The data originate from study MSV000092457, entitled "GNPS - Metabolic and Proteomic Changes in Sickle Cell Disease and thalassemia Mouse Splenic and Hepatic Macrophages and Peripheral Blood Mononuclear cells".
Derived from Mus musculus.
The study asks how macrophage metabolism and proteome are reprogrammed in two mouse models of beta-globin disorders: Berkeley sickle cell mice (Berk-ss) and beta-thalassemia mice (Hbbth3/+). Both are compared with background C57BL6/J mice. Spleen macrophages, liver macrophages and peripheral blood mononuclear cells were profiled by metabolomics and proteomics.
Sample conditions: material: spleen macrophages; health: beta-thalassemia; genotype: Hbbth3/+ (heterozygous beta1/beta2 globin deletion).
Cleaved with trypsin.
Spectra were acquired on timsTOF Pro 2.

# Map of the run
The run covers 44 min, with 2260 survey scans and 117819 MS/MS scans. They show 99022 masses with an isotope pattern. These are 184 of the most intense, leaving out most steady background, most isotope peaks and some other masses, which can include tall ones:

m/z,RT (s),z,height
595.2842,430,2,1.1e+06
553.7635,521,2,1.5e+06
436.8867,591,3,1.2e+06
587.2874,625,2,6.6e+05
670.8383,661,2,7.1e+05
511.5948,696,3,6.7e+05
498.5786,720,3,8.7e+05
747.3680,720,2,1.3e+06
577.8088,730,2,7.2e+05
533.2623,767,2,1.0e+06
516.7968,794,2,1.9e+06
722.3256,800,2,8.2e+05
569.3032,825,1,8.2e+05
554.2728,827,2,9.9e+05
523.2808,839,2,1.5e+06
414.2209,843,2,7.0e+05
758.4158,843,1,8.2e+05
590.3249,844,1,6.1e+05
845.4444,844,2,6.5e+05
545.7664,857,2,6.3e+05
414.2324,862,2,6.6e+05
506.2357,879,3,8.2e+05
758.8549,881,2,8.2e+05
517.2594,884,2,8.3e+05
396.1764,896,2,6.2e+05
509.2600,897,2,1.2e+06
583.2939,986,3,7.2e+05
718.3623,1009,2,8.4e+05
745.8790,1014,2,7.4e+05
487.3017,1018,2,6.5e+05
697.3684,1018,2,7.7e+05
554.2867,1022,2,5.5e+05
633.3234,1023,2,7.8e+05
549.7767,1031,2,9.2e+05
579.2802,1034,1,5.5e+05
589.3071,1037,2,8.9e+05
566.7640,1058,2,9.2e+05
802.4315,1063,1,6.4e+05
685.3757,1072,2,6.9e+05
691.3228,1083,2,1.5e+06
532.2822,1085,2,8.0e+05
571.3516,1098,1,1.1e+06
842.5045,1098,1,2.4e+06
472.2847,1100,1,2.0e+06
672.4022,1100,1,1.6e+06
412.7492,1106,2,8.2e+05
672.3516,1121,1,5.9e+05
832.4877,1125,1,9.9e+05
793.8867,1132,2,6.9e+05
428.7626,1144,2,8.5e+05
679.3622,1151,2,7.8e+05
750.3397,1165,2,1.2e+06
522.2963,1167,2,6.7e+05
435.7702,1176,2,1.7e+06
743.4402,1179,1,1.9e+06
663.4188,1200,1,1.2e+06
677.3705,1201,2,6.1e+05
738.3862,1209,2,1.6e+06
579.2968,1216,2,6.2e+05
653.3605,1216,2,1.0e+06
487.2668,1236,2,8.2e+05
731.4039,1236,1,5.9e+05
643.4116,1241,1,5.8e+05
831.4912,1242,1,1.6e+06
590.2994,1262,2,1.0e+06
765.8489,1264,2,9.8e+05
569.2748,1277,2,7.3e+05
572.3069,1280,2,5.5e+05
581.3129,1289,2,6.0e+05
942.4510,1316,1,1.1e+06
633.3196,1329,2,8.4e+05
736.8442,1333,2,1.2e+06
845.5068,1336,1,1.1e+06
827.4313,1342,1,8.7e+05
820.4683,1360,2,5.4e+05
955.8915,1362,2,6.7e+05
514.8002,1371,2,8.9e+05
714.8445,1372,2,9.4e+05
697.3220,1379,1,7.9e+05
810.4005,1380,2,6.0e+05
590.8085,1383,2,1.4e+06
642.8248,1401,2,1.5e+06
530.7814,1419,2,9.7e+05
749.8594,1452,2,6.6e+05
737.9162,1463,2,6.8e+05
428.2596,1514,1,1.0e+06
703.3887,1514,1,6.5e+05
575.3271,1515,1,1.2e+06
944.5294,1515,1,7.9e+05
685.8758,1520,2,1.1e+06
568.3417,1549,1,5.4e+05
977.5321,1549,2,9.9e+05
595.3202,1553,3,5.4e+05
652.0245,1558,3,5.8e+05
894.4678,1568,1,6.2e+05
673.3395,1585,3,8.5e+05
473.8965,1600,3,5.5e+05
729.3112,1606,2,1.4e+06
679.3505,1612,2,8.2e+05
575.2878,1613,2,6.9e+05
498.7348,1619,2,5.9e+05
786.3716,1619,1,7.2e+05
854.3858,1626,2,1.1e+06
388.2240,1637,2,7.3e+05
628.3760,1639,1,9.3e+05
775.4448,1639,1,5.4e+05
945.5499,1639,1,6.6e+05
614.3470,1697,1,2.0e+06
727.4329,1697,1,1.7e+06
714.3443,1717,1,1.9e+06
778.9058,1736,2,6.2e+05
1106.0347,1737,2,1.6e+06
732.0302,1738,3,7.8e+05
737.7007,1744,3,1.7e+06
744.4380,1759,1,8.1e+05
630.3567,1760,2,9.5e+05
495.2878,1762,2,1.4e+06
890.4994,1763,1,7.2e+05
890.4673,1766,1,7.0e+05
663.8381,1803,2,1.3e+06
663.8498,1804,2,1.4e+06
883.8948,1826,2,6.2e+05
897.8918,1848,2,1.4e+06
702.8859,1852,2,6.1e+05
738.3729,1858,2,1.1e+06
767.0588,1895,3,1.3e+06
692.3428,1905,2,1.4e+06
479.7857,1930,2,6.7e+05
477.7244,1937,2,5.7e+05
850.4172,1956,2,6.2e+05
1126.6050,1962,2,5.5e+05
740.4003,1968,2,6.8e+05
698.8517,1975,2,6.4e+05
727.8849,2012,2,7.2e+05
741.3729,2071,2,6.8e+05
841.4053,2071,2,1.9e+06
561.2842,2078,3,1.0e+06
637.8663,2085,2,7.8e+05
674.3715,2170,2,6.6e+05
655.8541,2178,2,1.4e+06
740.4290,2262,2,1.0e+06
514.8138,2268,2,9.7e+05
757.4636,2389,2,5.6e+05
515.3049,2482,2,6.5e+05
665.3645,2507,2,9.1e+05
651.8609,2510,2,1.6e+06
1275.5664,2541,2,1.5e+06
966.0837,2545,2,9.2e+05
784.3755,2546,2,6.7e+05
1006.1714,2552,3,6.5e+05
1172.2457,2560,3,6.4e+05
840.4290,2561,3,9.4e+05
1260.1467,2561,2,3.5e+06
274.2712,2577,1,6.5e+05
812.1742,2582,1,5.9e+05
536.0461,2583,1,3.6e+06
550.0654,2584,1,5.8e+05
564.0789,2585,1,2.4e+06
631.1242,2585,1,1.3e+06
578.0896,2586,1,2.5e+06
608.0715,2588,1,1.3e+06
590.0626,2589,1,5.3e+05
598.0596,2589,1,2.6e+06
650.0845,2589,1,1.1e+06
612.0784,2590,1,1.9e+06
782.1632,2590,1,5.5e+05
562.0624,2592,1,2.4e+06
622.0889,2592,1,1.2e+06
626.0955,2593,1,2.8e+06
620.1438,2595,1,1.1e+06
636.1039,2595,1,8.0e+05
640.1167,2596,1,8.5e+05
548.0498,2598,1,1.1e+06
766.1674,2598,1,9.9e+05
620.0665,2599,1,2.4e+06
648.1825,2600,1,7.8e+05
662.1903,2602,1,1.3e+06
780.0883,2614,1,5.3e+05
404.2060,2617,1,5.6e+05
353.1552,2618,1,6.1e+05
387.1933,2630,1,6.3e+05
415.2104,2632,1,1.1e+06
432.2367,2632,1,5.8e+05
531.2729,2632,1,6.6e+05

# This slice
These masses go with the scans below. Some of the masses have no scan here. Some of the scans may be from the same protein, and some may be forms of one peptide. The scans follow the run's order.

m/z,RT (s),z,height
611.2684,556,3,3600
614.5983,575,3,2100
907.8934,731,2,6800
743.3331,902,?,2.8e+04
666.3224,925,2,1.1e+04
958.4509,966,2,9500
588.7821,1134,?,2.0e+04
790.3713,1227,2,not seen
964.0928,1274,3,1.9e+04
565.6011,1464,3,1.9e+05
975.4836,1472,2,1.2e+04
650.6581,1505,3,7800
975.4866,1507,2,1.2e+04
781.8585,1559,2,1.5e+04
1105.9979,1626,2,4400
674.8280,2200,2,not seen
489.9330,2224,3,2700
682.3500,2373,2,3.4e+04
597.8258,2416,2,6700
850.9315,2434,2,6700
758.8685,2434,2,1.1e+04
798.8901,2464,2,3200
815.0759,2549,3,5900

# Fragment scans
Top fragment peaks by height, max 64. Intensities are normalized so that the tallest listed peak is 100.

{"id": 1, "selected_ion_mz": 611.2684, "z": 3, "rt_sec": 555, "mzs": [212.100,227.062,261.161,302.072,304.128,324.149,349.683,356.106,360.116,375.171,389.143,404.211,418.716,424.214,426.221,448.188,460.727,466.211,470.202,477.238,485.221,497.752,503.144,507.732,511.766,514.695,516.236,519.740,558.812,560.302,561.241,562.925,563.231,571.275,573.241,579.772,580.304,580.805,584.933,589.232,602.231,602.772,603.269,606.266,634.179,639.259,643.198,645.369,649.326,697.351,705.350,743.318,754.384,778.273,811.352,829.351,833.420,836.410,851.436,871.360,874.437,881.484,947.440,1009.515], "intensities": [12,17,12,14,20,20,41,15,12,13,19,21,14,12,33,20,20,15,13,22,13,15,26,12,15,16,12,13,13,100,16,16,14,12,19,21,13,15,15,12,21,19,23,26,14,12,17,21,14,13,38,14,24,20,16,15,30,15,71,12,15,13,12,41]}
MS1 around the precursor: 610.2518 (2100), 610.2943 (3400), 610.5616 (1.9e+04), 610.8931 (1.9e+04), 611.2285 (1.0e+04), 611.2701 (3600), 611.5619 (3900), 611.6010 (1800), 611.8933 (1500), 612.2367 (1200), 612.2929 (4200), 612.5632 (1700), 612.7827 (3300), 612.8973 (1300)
Match: QDEM[Oxidation]M[Oxidation]GVASPGHGVQEK (confidence 0.90)
From: Sp110 nuclear body protein (Sp110, Q8BVK9)
Fragment matches:
* 227.06 = b2-17
* 356.11 = b3-17
* 375.17 = int M[Oxidation]GVA
* 404.21 = y3
* 426.22 = y8^2
* 460.73 = y9-18^2
* 503.14 = b4-17
* 560.30 = y5
* 697.35 = y6
* 754.38 = y7
* 833.42 = y8-18
* 851.44 = y8
* 1009.52 = y10

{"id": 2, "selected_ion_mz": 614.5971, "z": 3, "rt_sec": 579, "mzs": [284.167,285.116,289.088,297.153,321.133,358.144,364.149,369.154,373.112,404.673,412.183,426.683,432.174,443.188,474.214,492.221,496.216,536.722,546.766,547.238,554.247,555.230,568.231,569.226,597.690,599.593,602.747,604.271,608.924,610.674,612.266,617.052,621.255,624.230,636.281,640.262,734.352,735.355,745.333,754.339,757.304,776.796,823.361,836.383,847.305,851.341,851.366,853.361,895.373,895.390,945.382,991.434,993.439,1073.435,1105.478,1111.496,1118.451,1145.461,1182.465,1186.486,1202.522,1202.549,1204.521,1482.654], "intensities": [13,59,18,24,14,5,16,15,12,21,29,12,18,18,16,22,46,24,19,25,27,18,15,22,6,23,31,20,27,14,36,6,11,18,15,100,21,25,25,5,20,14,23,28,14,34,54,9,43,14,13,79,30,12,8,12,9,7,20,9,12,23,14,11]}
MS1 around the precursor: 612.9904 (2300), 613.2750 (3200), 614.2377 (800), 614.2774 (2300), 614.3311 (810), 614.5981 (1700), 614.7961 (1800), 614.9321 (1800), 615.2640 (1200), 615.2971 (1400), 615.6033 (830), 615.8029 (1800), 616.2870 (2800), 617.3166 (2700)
Match: RC[Carbamidomethyl]DHAPNPC[Carbamidomethyl]IEC[Carbamidomethyl]GQK (confidence 0.99)
From: Toll-like receptor 9 (Tlr9, Q9EQU3)
Fragment matches:
* 285.12 = b4^2
* 369.15 = b6^2
* 432.17 = b3
* 474.21 = y4-18
* 492.22 = y4
* 496.22 = y8^2
* 569.23 = b4
* 602.75 = b10-17^2
* 608.92 = precursor-17^3
* 612.27 = a5
* 621.26 = y5
* 640.26 = b5
* 734.35 = y6
* 754.34 = y13-18^2
* 823.36 = a7
* 851.37 = b7
* 991.43 = y8
* 1105.48 = y9
* 1202.52 = y10
* 1204.52 = b10-17

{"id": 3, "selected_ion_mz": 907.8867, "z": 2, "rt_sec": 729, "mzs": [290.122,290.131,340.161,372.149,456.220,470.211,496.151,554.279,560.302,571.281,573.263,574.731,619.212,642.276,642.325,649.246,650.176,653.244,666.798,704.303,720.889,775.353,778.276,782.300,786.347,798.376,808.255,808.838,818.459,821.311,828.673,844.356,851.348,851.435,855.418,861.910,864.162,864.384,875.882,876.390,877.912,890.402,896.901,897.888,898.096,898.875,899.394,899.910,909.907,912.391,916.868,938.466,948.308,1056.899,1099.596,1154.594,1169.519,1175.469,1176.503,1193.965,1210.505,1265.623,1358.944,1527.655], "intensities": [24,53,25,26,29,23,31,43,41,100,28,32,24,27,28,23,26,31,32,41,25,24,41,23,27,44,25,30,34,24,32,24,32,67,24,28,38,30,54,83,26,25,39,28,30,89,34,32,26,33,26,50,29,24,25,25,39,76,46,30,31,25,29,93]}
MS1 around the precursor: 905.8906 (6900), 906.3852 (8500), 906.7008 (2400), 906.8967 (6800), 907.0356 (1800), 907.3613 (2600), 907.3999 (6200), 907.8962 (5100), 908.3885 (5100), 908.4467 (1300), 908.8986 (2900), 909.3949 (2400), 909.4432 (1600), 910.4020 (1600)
Match: [Gln->pyro-Glu]-QDEM[Oxidation]M[Oxidation]GVASPGHGVQEK (confidence 0.90)
From: Sp110 nuclear body protein (Sp110, Q8BVK9)
Fragment matches:
* 560.30 = y5
* 650.18 = b5
* 786.35 = y15-17^2
* 851.44 = y8
* 898.88 = precursor-18^2
* 938.47 = y9

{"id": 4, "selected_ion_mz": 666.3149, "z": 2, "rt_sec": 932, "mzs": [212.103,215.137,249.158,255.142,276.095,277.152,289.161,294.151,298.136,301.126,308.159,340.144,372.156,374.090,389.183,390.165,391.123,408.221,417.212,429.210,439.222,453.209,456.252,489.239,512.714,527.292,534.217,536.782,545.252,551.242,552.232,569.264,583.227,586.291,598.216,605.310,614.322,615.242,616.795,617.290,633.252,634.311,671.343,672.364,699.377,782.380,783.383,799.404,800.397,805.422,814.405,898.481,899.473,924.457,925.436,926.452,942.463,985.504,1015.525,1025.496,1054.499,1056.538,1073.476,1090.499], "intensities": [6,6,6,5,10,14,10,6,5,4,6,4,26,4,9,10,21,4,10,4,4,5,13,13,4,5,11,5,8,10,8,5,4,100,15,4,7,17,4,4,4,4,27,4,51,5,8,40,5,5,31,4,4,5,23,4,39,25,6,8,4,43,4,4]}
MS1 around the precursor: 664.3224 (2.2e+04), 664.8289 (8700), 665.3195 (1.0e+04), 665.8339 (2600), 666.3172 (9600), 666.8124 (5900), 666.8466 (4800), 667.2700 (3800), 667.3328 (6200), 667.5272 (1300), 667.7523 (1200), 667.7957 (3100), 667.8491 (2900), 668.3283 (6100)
Match: ELM[Oxidation]QDLPAENR (confidence 0.99)
From: Rho GTPase-activating protein 45 (Arhgap45, Q3TBD2)
Fragment matches:
* 215.14 = a2
* 289.16 = y2
* 298.14 = int PAE
* 372.16 = b3-18
* 389.18 = int LM[Oxidation]Q
* 390.17 = b3
* 489.24 = y4
* 545.25 = y9^2
* 569.26 = y5-17
* 586.29 = y5
* 615.24 = b5-18
* 633.25 = b5
* 634.31 = precursor-64^2
* 699.38 = y6
* 814.41 = y7
* 924.46 = y8-18
* 925.44 = y8-17
* 942.46 = y8
* 1025.50 = y9-64
Probable second peptide in the scan: YIASVQGSAPSPR [z=2] - b2 277.15, y4 456.25, y5 527.29, y6 614.32, y7 671.34, y8 799.40, y10 985.50, y11 1056.54

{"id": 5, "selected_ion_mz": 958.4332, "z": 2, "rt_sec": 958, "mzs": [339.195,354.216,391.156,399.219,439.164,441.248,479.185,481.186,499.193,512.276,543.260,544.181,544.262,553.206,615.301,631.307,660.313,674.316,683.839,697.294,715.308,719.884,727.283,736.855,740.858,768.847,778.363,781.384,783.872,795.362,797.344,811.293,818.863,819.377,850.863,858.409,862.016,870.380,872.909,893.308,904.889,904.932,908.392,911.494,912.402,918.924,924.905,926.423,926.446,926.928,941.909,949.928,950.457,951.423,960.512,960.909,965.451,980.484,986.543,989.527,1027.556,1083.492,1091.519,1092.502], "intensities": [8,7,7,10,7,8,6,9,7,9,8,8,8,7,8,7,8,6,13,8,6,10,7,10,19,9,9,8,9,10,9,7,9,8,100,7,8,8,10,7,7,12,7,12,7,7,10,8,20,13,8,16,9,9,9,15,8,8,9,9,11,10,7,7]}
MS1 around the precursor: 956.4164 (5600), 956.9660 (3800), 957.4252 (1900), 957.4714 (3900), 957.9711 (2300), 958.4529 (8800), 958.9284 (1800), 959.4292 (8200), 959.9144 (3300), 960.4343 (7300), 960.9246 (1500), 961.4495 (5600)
Match: SKPGAAM[Dioxidation]VEM[Oxidation]ADGYAVDR (confidence 0.35)
From: Heterogeneous nuclear ribonucleoprotein L (Hnrnpl, Q8R081), if the peptide is right
Fragment matches:
* 354.22 = int KPGA
* 441.25 = b5
* 512.28 = b6
* 795.36 = y7
* 818.86 = y16-64^2
* 850.86 = y16^2
* 949.93 = precursor-17^2

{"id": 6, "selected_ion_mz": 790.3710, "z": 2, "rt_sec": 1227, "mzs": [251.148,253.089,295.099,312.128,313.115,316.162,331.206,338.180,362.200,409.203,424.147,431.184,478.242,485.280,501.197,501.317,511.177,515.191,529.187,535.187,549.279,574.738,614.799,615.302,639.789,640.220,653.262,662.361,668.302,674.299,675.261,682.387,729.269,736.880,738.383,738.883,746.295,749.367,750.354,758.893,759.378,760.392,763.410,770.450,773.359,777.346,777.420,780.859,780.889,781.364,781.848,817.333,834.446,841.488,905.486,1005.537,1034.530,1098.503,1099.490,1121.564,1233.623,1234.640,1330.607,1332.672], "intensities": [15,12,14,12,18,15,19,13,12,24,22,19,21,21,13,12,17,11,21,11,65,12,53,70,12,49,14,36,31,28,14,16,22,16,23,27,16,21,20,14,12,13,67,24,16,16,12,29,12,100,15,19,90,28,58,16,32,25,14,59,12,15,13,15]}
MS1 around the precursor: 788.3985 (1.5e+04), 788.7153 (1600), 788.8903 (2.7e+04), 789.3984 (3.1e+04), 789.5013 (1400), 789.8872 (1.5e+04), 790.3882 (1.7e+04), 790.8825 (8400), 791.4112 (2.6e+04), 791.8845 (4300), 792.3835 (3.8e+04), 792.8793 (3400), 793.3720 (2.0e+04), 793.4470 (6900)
Match: QGGSESEAATLAM[Oxidation]VGR (confidence 0.99)
From: Rho GTPase-activating protein 45 (Arhgap45, Q3TBD2)
Fragment matches:
* 312.13 = b4-18
* 313.12 = b4-17
* 331.21 = y3
* 478.24 = y4
* 485.28 = y5-64
* 529.19 = b6-17
* 549.28 = y5
* 662.36 = y6
* 675.26 = b7
* 729.27 = b8-17
* 746.30 = b8
* 763.41 = y7
* 770.45 = y8-64
* 781.36 = precursor-18^2
* 781.85 = precursor-17^2
* 817.33 = b9
* 834.45 = y8
* 841.49 = y9-64
* 905.49 = y9
* 1034.53 = y10
* 1121.56 = y11
* 1330.61 = b14-18

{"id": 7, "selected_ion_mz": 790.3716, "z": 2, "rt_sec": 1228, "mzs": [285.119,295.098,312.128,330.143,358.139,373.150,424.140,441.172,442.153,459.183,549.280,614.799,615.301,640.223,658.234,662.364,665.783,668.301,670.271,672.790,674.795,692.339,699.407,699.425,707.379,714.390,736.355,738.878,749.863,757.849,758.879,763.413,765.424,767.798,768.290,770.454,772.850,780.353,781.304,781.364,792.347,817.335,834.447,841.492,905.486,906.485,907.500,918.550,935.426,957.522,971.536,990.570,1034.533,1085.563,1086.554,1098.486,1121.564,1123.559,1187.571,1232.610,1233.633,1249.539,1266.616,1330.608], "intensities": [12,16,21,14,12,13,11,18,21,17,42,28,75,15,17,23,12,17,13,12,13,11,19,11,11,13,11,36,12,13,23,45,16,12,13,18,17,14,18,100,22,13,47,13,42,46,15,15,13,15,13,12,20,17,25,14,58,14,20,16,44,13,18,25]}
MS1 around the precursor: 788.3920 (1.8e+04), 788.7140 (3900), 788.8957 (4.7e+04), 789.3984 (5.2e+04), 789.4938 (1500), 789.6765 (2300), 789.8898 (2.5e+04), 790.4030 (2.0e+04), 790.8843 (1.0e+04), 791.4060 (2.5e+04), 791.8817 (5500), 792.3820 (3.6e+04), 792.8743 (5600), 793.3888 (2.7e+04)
Same precursor as scan 6 and at about the same time. Recurring here: that scan's b9, y5, y6, y7, y8, y9, y10 and y11.
Match: QGGSESEAATLAM[Oxidation]VGR (confidence 0.99)
From: Rho GTPase-activating protein 45 (Arhgap45, Q3TBD2)
Fragment matches:
* 312.13 = b4-18
* 330.14 = b4
* 441.17 = b5-18
* 442.15 = b5-17
* 459.18 = b5
* 549.28 = y5
* 658.23 = b7-17
* 662.36 = y6
* 763.41 = y7
* 770.45 = y8-64
* 781.36 = precursor-18^2
* 817.34 = b9
* 834.45 = y8
* 841.49 = y9-64
* 905.49 = y9
* 906.49 = y9 isotope
* 1034.53 = y10
* 1121.56 = y11
* 1232.61 = y12-18
* 1249.54 = b13
* 1330.61 = b14-18

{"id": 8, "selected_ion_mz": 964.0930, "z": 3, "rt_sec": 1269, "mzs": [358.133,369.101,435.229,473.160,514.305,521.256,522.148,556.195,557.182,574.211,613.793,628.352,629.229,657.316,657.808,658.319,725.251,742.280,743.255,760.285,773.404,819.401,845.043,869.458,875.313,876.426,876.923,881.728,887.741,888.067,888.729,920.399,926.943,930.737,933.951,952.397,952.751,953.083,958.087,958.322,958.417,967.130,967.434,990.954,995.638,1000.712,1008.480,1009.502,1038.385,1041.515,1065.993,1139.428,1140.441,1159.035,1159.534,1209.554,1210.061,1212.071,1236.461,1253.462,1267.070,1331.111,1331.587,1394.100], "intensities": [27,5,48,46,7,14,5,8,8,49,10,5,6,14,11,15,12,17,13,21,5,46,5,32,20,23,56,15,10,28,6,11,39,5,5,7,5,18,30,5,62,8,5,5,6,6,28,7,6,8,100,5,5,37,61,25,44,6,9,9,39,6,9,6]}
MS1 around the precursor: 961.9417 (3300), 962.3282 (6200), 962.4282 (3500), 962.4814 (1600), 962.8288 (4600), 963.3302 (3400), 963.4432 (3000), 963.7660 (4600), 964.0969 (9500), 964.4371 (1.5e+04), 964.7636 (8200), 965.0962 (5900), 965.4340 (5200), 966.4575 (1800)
Match: NDQDTWDYTNPNLSGQGDPGSNPNKR (confidence 0.99)
From: Heterogeneous nuclear ribonucleoprotein L (Hnrnpl, Q8R081)
Fragment matches:
* 358.13 = b3
* 435.23 = y8^2
* 473.16 = b4
* 514.31 = y4
* 521.26 = y10^2
* 556.20 = b5-18
* 557.18 = b5-17
* 574.21 = b5
* 613.79 = y12^2
* 628.35 = y5
* 657.32 = y13^2
* 742.28 = b6-18
* 743.26 = b6-17
* 760.29 = b6
* 819.40 = y16^2
* 845.04 = y23^3
* 869.46 = y8
* 875.31 = b7
* 876.43 = y17^2
* 926.94 = y18^2
* 958.09 = precursor-18^3
* 958.42 = precursor-17^3
* 1008.48 = y19^2
* 1038.39 = b8
* 1041.52 = y10
* 1065.99 = y20^2
* 1139.43 = b9
* 1140.44 = b9 isotope
* 1159.04 = y21^2
* 1159.53 = y21^2 isotope
* 1209.55 = y22^2
* 1210.06 = y22^2 isotope
* 1236.46 = b10-17
* 1253.46 = b10
* 1267.07 = y23^2
* 1331.11 = y24^2

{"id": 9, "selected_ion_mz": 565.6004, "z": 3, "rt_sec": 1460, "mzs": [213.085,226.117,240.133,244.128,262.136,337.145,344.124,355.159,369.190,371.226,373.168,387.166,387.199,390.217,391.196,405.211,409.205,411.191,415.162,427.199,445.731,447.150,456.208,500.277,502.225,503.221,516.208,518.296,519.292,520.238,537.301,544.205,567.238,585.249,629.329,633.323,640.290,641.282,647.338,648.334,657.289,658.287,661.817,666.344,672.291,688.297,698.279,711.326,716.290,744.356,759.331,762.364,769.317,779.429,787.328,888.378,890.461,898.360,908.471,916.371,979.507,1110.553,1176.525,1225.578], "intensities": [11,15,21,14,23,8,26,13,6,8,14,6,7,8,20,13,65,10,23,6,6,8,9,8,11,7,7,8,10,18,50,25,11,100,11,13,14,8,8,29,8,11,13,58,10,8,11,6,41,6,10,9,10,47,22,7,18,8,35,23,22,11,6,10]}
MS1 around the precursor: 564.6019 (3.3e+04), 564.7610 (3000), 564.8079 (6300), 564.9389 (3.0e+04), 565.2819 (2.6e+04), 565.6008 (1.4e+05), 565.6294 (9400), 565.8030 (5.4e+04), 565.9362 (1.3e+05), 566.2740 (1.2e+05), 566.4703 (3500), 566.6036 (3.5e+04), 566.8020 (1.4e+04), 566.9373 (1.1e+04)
Match: DKEPDVLFVGDSM[Oxidation]VQ (confidence 0.30)
From: Platelet-activating factor acetylhydrolase IB subunit alpha2 (Pafah1b2, Q61206), if the peptide is right
Fragment matches:
* 226.12 = b2-18
* 244.13 = b2
* 355.16 = b3-18
* 373.17 = b3
* 567.24 = b5-18
* 585.25 = b5
* 1110.55 = y10
* 1225.58 = y11

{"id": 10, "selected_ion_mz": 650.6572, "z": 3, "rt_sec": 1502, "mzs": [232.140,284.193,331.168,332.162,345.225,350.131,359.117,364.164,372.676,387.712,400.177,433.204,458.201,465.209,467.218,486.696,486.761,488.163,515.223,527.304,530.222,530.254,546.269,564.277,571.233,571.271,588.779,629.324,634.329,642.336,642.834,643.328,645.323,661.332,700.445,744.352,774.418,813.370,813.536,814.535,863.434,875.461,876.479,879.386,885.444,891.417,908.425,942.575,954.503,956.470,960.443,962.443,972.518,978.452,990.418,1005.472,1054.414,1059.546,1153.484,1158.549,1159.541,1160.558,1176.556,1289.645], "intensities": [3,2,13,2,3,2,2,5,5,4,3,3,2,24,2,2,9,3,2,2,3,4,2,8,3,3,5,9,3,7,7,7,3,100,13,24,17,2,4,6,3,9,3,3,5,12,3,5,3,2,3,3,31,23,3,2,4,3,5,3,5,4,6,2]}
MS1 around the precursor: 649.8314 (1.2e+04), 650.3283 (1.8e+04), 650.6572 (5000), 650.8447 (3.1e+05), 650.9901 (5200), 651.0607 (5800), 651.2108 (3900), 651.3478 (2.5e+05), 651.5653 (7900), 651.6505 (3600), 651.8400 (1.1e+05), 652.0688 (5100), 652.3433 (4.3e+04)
Match: TKNDAVDFSPTLPVTC[Carbamidomethyl]GK (confidence 0.99)
From: Sp110 nuclear body protein (Sp110, Q8BVK9)
Fragment matches:
* 331.17 = y6^2
* 332.16 = int FSP
* 350.13 = int DFS
* 364.16 = y3
* 372.68 = b7^2
* 387.71 = y7^2
* 433.20 = int AVDF
* 465.21 = y4
* 486.76 = y9^2
* 515.22 = int PVTC[Carbamidomethyl]G
* 530.25 = b5
* 546.27 = y5-18
* 564.28 = y5
* 588.78 = b11^2
* 629.32 = b6
* 643.33 = y6-18
* 645.32 = b12^2
* 661.33 = y6
* 744.35 = b7
* 774.42 = y7
* 875.46 = y8
* 891.42 = b8
* 954.50 = y9-18
* 960.44 = b9-18
* 972.52 = y9
* 978.45 = b9
* 1059.55 = y10
* 1158.55 = b11-18
* 1176.56 = b11
* 1289.65 = b12
Probable second peptide in the scan: NDEELNKLLGR [z=2] - y2 232.14, y3 345.23, b3 359.12, b4 488.16, y6 700.45, y8 942.58, b8 956.47

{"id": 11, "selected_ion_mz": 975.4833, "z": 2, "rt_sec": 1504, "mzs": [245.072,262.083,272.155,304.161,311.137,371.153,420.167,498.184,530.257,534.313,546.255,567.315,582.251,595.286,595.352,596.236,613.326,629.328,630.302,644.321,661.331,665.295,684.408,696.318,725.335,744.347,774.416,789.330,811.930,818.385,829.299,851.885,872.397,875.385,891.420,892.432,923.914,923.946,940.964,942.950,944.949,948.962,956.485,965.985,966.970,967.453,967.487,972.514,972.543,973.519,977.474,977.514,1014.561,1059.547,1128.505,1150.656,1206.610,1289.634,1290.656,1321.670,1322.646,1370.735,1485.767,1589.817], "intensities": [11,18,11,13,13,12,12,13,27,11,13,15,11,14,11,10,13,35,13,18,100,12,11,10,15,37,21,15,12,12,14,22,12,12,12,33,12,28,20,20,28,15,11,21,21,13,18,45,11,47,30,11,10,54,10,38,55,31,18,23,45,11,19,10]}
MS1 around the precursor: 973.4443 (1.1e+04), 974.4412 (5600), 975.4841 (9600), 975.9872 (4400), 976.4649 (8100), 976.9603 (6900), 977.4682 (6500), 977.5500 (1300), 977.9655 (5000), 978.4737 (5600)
Same neutral mass as scan 10, at another charge and at about the same time. The peaks in common include that scan's b6, b7, b8, b12, y6, y7, y9 and y10.
Match: TKNDAVDFSPTLPVTC[Carbamidomethyl]GK (confidence 0.90)
From: Sp110 nuclear body protein (Sp110, Q8BVK9)
Fragment matches:
* 530.26 = b5
* 629.33 = b6
* 661.33 = y6
* 744.35 = b7
* 774.42 = y7
* 891.42 = b8
* 966.97 = precursor-17^2
* 972.51 = y9
* 973.52 = y9 isotope
* 1059.55 = y10
* 1206.61 = y11
* 1289.63 = b12
* 1485.77 = b14

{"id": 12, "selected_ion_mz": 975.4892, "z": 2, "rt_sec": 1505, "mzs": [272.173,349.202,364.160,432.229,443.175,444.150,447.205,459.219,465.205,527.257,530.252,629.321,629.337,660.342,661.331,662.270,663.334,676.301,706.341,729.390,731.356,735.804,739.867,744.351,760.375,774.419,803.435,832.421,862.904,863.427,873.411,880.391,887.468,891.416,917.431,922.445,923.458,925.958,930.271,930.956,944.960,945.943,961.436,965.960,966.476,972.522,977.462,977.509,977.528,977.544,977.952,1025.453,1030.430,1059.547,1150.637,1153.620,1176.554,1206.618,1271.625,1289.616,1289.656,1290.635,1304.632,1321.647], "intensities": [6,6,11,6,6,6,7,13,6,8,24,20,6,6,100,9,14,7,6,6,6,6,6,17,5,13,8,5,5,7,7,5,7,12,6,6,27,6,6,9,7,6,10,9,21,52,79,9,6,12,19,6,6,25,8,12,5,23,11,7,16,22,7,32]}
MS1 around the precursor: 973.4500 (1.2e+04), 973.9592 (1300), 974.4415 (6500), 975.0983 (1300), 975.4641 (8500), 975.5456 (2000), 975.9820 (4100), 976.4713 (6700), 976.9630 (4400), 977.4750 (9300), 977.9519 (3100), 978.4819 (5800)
The same precursor as scan 11 and at about the same time. Recurring here: scan 11's b7, b8, b12, y6, y7, y9, y10 and y11.
Match: TKNDAVDFSPTLPVTC[Carbamidomethyl]GK (confidence 0.99)
From: Sp110 nuclear body protein (Sp110, Q8BVK9)
Fragment matches:
* 364.16 = y3
* 447.21 = y4-18
* 459.22 = b4
* 465.21 = y4
* 530.25 = b5
* 629.32 = b6
* 661.33 = y6
* 744.35 = b7
* 774.42 = y7
* 863.43 = a8
* 873.41 = b8-18
* 891.42 = b8
* 961.44 = b9-17
* 966.48 = precursor-18^2
* 972.52 = y9
* 1059.55 = y10
* 1176.55 = b11
* 1206.62 = y11
* 1271.63 = b12-18
* 1289.66 = b12
* 1304.63 = y12-17
* 1321.65 = y12

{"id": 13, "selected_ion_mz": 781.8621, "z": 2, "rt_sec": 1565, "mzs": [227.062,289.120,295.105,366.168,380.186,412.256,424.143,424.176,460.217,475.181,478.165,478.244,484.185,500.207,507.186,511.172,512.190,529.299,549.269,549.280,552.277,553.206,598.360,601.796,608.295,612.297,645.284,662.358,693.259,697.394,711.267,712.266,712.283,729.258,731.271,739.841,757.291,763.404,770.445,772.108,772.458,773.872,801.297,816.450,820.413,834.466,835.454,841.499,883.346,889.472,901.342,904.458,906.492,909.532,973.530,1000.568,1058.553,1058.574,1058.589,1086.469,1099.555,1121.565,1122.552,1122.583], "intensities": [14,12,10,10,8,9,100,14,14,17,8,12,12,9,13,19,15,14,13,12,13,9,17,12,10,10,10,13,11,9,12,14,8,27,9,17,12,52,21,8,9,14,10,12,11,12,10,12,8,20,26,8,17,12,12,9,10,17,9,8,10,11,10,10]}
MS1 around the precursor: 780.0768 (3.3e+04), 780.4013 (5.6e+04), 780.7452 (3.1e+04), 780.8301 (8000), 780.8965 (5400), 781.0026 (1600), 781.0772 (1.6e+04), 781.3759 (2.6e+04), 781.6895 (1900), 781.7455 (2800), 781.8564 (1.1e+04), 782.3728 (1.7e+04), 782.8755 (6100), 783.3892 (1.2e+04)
Relative to scan 6, the neutral mass is about 17.02 Da lighter. Recurring here: scan 6's y4, y5, y6, y7, y8 and y11.
Match: [Gln->pyro-Glu]-QGGSESEAATLAM[Oxidation]VGR (confidence 0.90)
From: Rho GTPase-activating protein 45 (Arhgap45, Q3TBD2)
Fragment matches:
* 295.11 = b4-18
* 424.14 = b5-18
* 478.24 = y4
* 511.17 = b6-18
* 549.28 = y5
* 552.28 = y11-18^2
* 598.36 = y6-64
* 662.36 = y6
* 711.27 = b8-18
* 729.26 = b8
* 763.40 = y7
* 770.45 = y8-64
* 816.45 = y8-18
* 834.47 = y8
* 883.35 = b10-18
* 901.34 = b10
* 1121.57 = y11

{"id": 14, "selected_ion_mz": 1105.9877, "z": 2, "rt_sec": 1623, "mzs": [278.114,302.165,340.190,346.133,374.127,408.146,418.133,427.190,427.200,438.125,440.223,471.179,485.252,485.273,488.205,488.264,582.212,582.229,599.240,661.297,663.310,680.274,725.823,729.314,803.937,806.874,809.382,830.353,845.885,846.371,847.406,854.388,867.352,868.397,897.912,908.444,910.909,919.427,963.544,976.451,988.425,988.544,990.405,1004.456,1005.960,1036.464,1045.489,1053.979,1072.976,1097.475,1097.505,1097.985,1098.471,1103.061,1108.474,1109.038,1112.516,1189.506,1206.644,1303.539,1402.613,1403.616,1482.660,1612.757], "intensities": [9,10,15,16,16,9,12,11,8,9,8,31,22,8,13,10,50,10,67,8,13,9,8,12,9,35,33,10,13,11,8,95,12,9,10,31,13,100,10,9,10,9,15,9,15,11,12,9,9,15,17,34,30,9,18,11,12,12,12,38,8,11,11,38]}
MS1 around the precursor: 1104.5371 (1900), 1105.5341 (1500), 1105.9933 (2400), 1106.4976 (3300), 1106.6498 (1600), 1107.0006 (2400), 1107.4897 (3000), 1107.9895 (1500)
Match: DSGNPQPLVNAQC[Carbamidomethyl]TDEFYR (confidence 0.99)
From: Transient receptor potential cation channel subfamily V member 2 (Trpv2, Q9WTR1)
Fragment matches:
* 346.13 = a4
* 374.13 = b4
* 471.18 = b5
* 485.25 = y3
* 582.21 = b6-17
* 599.24 = b6
* 729.31 = y5
* 806.87 = y13^2
* 809.38 = b8
* 830.35 = y6
* 908.44 = b9
* 910.91 = y15-17^2
* 919.43 = y15^2
* 976.45 = y16^2
* 990.41 = y7
* 1097.48 = precursor-17^2
* 1097.99 = precursor-17^2 isotope
* 1189.51 = y9
* 1303.54 = y10
* 1402.61 = y11
* 1403.62 = y11 isotope
* 1482.66 = b14
* 1612.76 = y13

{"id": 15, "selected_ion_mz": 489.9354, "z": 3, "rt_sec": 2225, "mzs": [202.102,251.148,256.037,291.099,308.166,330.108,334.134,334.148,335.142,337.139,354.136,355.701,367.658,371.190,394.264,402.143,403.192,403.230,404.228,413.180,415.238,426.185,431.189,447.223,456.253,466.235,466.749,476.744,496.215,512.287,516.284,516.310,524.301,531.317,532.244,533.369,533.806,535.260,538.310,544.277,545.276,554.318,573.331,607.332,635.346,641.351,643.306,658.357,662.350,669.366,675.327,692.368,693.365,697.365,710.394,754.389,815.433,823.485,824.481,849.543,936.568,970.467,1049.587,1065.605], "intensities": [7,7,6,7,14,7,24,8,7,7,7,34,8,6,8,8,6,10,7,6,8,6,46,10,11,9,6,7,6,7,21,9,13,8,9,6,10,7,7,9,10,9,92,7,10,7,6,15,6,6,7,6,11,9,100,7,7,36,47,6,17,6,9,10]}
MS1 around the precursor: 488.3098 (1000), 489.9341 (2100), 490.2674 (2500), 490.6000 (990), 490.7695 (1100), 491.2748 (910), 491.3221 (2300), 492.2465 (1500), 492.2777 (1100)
Match: TPGFEIIHGLLDR (confidence 0.99)
From: Phenylalanine--tRNA ligase beta subunit (Farsb, Q9WUA2)
Fragment matches:
* 251.15 = int IH
* 355.70 = y6^2
* 403.19 = b4
* 403.23 = y3
* 431.19 = int PGFE
* 447.22 = int GFEI
* 456.25 = y12^3
* 476.74 = b9^2
* 516.31 = y4
* 524.30 = y9-18^2
* 532.24 = b5
* 544.28 = int PGFEI
* 573.33 = y5
* 635.35 = y11^2
* 693.37 = y6-17
* 710.39 = y6
* 823.49 = y7
* 936.57 = y8
* 1065.61 = y9

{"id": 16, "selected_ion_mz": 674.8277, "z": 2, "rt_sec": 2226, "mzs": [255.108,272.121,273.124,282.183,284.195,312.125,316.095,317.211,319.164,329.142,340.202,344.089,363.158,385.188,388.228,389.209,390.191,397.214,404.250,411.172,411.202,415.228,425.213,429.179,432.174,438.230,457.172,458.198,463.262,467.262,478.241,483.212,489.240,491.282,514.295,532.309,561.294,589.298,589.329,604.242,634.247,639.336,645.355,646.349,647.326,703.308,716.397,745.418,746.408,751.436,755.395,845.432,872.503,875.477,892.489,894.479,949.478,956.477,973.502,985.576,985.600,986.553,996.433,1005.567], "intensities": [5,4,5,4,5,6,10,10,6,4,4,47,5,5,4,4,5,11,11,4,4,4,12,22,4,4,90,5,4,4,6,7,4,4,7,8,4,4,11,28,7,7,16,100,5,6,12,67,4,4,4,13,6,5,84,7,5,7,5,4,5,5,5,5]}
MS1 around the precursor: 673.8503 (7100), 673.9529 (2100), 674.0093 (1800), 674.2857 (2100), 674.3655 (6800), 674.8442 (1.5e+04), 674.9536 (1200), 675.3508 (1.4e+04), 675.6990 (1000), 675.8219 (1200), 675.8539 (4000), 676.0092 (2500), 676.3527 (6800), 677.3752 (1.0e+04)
Match: C[Pyro-carbamidomethyl]AEIFVGGQSIGK (confidence 0.70)
From: Phenylalanine--tRNA ligase beta subunit (Farsb, Q9WUA2), if the peptide is right
Fragment matches:
* 316.10 = a3
* 344.09 = b3
* 404.25 = y4
* 429.18 = a4
* 438.23 = y9-17^2
* 457.17 = b4
* 514.30 = y5-18
* 532.31 = y5
* 589.33 = y6
* 604.24 = b5
* 646.35 = y7
* 703.31 = b6
* 745.42 = y8
* 892.49 = y9
* 1005.57 = y10

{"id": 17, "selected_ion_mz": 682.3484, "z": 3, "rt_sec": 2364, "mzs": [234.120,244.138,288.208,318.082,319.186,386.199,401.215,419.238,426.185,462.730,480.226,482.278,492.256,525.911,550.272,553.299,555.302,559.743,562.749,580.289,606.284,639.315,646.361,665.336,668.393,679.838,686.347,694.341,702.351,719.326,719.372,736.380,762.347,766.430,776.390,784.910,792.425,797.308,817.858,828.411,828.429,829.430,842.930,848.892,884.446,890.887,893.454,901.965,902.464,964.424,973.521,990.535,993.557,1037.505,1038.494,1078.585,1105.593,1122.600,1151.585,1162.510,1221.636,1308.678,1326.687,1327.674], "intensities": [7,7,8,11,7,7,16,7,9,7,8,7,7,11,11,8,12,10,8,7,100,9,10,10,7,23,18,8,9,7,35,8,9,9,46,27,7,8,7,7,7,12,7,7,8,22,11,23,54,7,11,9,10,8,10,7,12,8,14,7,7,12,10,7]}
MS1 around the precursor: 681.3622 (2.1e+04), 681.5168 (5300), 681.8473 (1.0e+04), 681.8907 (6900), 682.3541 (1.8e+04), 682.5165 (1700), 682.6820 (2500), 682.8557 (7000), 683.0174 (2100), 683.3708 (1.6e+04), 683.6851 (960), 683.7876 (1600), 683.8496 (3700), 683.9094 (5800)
Match: ELFSPLHALNFGIGGDTTR (confidence 0.99)
From: Platelet-activating factor acetylhydrolase IB subunit alpha2 (Pafah1b2, Q61206)
Fragment matches:
* 419.24 = int PLHA
* 606.28 = y6
* 679.84 = y13^2
* 702.35 = y7-17
* 719.37 = y7
* 736.38 = y14^2
* 776.39 = y8
* 784.91 = y15^2
* 828.43 = y16^2
* 893.45 = y17-17^2
* 901.97 = y17^2
* 990.54 = b9-18
* 1037.51 = y10
* 1122.60 = b10
* 1221.64 = y12
* 1308.68 = b12-18
* 1326.69 = b12

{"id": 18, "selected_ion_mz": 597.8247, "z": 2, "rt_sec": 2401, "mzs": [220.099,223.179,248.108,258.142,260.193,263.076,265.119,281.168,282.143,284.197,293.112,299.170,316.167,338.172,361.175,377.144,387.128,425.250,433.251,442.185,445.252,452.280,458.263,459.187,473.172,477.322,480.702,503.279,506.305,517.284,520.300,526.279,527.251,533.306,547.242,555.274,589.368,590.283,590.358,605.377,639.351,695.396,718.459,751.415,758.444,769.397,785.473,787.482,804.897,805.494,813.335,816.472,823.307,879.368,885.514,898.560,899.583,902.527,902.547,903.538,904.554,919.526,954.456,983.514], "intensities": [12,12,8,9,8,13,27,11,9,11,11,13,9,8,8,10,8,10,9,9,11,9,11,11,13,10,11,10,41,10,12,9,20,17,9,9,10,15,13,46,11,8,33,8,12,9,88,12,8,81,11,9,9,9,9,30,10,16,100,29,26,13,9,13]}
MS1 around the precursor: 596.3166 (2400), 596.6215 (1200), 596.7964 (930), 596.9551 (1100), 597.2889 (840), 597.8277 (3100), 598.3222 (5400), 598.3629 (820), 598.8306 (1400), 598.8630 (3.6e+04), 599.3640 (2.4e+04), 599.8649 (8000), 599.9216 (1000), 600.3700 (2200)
Match: EYPSLVAIFR (confidence 0.99)
From: Sp110 nuclear body protein (Sp110, Q8BVK9)
Fragment matches:
* 265.12 = a2
* 284.20 = int LVA
* 293.11 = b2
* 459.19 = b4-18
* 506.31 = y4
* 533.31 = y9^2
* 590.28 = b5
* 605.38 = y5
* 718.46 = y6
* 787.48 = y7-18
* 805.49 = y7
* 885.51 = y8-17
* 902.55 = y8

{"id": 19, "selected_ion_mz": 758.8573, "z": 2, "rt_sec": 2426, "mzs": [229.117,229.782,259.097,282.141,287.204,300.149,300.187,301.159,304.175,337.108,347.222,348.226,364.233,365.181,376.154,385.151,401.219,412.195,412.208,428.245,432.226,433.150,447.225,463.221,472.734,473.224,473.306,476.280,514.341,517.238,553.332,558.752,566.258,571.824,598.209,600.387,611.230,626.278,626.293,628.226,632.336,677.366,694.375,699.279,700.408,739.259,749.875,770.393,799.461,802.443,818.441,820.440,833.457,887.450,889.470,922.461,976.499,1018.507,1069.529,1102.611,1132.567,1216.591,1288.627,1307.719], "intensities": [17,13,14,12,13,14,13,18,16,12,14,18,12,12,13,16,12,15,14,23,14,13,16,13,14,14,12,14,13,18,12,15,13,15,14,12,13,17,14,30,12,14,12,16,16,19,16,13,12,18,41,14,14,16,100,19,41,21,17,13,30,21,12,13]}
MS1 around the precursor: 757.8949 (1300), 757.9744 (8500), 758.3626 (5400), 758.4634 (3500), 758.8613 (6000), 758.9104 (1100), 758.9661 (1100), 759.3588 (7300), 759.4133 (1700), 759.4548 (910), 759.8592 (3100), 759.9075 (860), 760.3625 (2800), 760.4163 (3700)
Match: C[Carbamidomethyl]IQ[Ammonia-loss]NEAGDWLTVK (confidence 0.40)
From: Sp110 nuclear body protein (Sp110, Q8BVK9), if the peptide is right
Fragment matches:
* 347.22 = y3
* 385.15 = b3
* 628.23 = b5
* 699.28 = b6
* 739.26 = b7-17
* 818.44 = y7
* 889.47 = y8
* 1018.51 = y9
* 1132.57 = y10

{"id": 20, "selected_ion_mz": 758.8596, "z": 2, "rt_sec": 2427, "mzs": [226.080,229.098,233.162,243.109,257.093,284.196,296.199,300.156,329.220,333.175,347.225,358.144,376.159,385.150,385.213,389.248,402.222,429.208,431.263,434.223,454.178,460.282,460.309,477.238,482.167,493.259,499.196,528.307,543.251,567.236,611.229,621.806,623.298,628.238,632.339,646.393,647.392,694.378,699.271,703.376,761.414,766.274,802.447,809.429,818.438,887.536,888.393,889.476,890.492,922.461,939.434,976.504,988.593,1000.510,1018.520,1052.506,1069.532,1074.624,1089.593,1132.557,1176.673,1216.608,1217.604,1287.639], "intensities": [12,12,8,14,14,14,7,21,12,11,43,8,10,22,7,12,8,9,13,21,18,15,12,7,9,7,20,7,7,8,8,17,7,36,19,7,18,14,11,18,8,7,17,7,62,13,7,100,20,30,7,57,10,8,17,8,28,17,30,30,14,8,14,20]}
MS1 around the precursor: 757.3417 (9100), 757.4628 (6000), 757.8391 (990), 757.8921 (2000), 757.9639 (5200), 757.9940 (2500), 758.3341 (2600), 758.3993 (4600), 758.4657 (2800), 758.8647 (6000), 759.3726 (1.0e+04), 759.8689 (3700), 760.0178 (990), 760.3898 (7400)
Match: C[Pyro-carbamidomethyl]IQNEAGDWLTVK (confidence 0.75)
From: Sp110 nuclear body protein (Sp110, Q8BVK9), if the peptide is right
Fragment matches:
* 229.10 = a2
* 243.11 = int QN
* 257.09 = b2
* 329.22 = y3-18
* 347.23 = y3
* 385.15 = b3
* 460.31 = y4
* 482.17 = b4-17
* 499.20 = b4
* 621.81 = y11-18^2
* 628.24 = b5
* 646.39 = y5
* 699.27 = b6
* 761.41 = y6
* 818.44 = y7
* 889.48 = y8
* 1000.51 = y9-18
* 1018.52 = y9
* 1132.56 = y10

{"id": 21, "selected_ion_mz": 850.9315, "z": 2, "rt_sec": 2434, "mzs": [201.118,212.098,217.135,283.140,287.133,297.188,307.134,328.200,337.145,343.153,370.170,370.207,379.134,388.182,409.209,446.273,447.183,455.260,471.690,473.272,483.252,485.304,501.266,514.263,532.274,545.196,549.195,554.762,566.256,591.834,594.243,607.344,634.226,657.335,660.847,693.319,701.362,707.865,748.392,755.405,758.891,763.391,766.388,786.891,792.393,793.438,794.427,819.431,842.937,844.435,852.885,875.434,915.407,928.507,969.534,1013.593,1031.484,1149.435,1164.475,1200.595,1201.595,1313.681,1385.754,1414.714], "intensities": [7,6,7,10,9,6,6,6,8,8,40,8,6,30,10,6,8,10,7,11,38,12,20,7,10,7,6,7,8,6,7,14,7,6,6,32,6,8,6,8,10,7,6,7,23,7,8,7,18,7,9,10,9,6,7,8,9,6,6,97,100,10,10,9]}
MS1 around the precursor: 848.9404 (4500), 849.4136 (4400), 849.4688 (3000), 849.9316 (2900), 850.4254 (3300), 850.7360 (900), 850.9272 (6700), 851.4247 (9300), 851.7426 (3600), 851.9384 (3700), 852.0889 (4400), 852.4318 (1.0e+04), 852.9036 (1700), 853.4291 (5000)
Match: SAQTLPYDAFVVFDK (confidence 0.90)
From: Toll-like receptor 9 (Tlr9, Q9EQU3)
Fragment matches:
* 287.13 = b3
* 370.17 = b4-18
* 388.18 = b4
* 409.21 = y3
* 473.27 = a5
* 483.25 = b5-18
* 501.27 = b5
* 607.34 = y5
* 657.34 = y11^2
* 693.32 = int PYDAFV
* 707.87 = y12^2
* 763.39 = y13-17^2
* 1200.60 = y10
* 1201.60 = y10 isotope
* 1313.68 = y11
* 1414.71 = y12

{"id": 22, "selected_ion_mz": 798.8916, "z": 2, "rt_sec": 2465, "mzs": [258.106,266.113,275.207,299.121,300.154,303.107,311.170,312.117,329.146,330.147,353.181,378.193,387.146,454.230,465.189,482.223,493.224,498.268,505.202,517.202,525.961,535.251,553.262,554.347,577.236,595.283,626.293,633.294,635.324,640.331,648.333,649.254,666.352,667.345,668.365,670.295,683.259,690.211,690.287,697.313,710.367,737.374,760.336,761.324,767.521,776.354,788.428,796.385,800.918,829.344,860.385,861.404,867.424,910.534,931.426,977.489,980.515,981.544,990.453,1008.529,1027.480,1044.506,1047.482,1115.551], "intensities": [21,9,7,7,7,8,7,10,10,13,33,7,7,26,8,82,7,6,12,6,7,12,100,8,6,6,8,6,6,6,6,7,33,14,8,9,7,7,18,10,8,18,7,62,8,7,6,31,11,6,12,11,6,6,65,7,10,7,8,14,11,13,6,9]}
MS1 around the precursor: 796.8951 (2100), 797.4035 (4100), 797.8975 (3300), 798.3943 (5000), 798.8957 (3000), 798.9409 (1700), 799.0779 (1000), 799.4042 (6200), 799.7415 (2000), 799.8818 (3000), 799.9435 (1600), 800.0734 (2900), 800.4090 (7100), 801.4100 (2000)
Match: [Glu->pyro-Glu]-EIQEAIAVANATTM[Oxidation]H (confidence 0.70)
From: Transcriptional regulator QRICH1 (Qrich1, Q3UA37), if the peptide is right
Fragment matches:
* 258.11 = int QE
* 303.11 = y2
* 329.15 = int QEA
* 353.18 = b3
* 454.23 = a4
* 482.22 = b4
* 505.20 = y4
* 535.25 = b5-18
* 553.26 = b5
* 648.33 = b6-18
* 666.35 = b6
* 690.29 = y6
* 737.37 = b7
* 761.32 = y7
* 860.39 = y8
* 867.42 = y9-64
* 931.43 = y9
* 980.52 = y10-64
* 1027.48 = y10-17
* 1044.51 = y10
* 1115.55 = y11

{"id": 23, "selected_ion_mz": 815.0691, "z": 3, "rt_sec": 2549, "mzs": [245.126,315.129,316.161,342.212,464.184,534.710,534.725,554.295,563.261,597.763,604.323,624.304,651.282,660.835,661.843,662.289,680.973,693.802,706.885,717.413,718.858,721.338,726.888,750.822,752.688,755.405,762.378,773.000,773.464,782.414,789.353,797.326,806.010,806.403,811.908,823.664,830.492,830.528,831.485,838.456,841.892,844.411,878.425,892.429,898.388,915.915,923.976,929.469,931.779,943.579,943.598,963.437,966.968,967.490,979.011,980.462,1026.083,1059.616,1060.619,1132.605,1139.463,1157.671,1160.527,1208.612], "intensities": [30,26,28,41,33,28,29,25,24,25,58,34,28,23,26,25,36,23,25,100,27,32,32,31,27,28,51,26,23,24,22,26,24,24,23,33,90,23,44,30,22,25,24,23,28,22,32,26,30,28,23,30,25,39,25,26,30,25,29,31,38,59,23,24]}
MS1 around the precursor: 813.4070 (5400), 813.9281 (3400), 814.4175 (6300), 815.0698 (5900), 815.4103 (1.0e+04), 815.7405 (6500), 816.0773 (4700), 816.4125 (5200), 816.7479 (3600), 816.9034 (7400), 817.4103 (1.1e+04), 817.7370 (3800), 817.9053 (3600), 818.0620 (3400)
Match: SNPLHC[Carbamidomethyl]AC[Carbamidomethyl]GAAFVDLLLEVQTK (confidence 0.90)
From: Toll-like receptor 9 (Tlr9, Q9EQU3)
Fragment matches:
* 534.73 = b10^2
* 604.32 = y5
* 717.41 = y6
* 750.82 = b14^2
* 830.49 = y7
* 943.58 = y8
* 1139.46 = b11
* 1157.67 = y10

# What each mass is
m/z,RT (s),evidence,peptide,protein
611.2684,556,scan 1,QDEM[Oxidation]M[Oxidation]GVASPGHGVQEK,Sp110
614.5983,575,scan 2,RC[Carbamidomethyl]DHAPNPC[Carbamidomethyl]IEC[Carbamidomethyl]GQK,Tlr9
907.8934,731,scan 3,[Gln->pyro-Glu]-QDEM[Oxidation]M[Oxidation]GVASPGHGVQEK,Sp110
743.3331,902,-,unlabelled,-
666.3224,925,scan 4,ELM[Oxidation]QDLPAENR,Arhgap45
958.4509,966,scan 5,SKPGAAM[Dioxidation]VEM[Oxidation]ADGYAVDR (only a guess),"Hnrnpl, if the peptide is right"
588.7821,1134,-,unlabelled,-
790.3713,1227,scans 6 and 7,QGGSESEAATLAM[Oxidation]VGR,Arhgap45
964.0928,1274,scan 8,NDQDTWDYTNPNLSGQGDPGSNPNKR,Hnrnpl
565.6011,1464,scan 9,DKEPDVLFVGDSM[Oxidation]VQ (only a guess),"Pafah1b2, if the peptide is right"
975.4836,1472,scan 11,TKNDAVDFSPTLPVTC[Carbamidomethyl]GK,Sp110
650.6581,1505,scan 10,TKNDAVDFSPTLPVTC[Carbamidomethyl]GK,Sp110
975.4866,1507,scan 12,TKNDAVDFSPTLPVTC[Carbamidomethyl]GK,Sp110
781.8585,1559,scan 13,[Gln->pyro-Glu]-QGGSESEAATLAM[Oxidation]VGR,Arhgap45
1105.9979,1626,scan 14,DSGNPQPLVNAQC[Carbamidomethyl]TDEFYR,Trpv2
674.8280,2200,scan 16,C[Pyro-carbamidomethyl]AEIFVGGQSIGK (uncertain),"Farsb, if the peptide is right"
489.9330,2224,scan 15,TPGFEIIHGLLDR,Farsb
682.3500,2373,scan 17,ELFSPLHALNFGIGGDTTR,Pafah1b2
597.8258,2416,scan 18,EYPSLVAIFR,Sp110
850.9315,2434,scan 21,SAQTLPYDAFVVFDK,Tlr9
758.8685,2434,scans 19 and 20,C[Pyro-carbamidomethyl]IQNEAGDWLTVK (uncertain),"Sp110, if the peptide is right"
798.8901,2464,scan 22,[Glu->pyro-Glu]-EIQEAIAVANATTM[Oxidation]H (uncertain),"Qrich1, if the peptide is right"
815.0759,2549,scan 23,SNPLHC[Carbamidomethyl]AC[Carbamidomethyl]GAAFVDLLLEVQTK,Tlr9

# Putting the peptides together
- Scans 1, 3, 10, 11, 12 and 18: 3 peptides of Sp110 nuclear body protein (Sp110, Q8BVK9). These scans cover residues 92-101, 269-285 and 351-368 of its 445 residues. Scans 19 and 20 may belong here too.
- Scans 2, 21 and 23: 3 peptides of Toll-like receptor 9 (Tlr9, Q9EQU3). These scans cover residues 257-271, 760-781 and 864-878 of its 1032 residues.
- Scans 4, 6, 7 and 13: 2 peptides of Rho GTPase-activating protein 45 (Arhgap45, Q3TBD2). These scans cover residues 872-887 and 890-900 of its 1116 residues.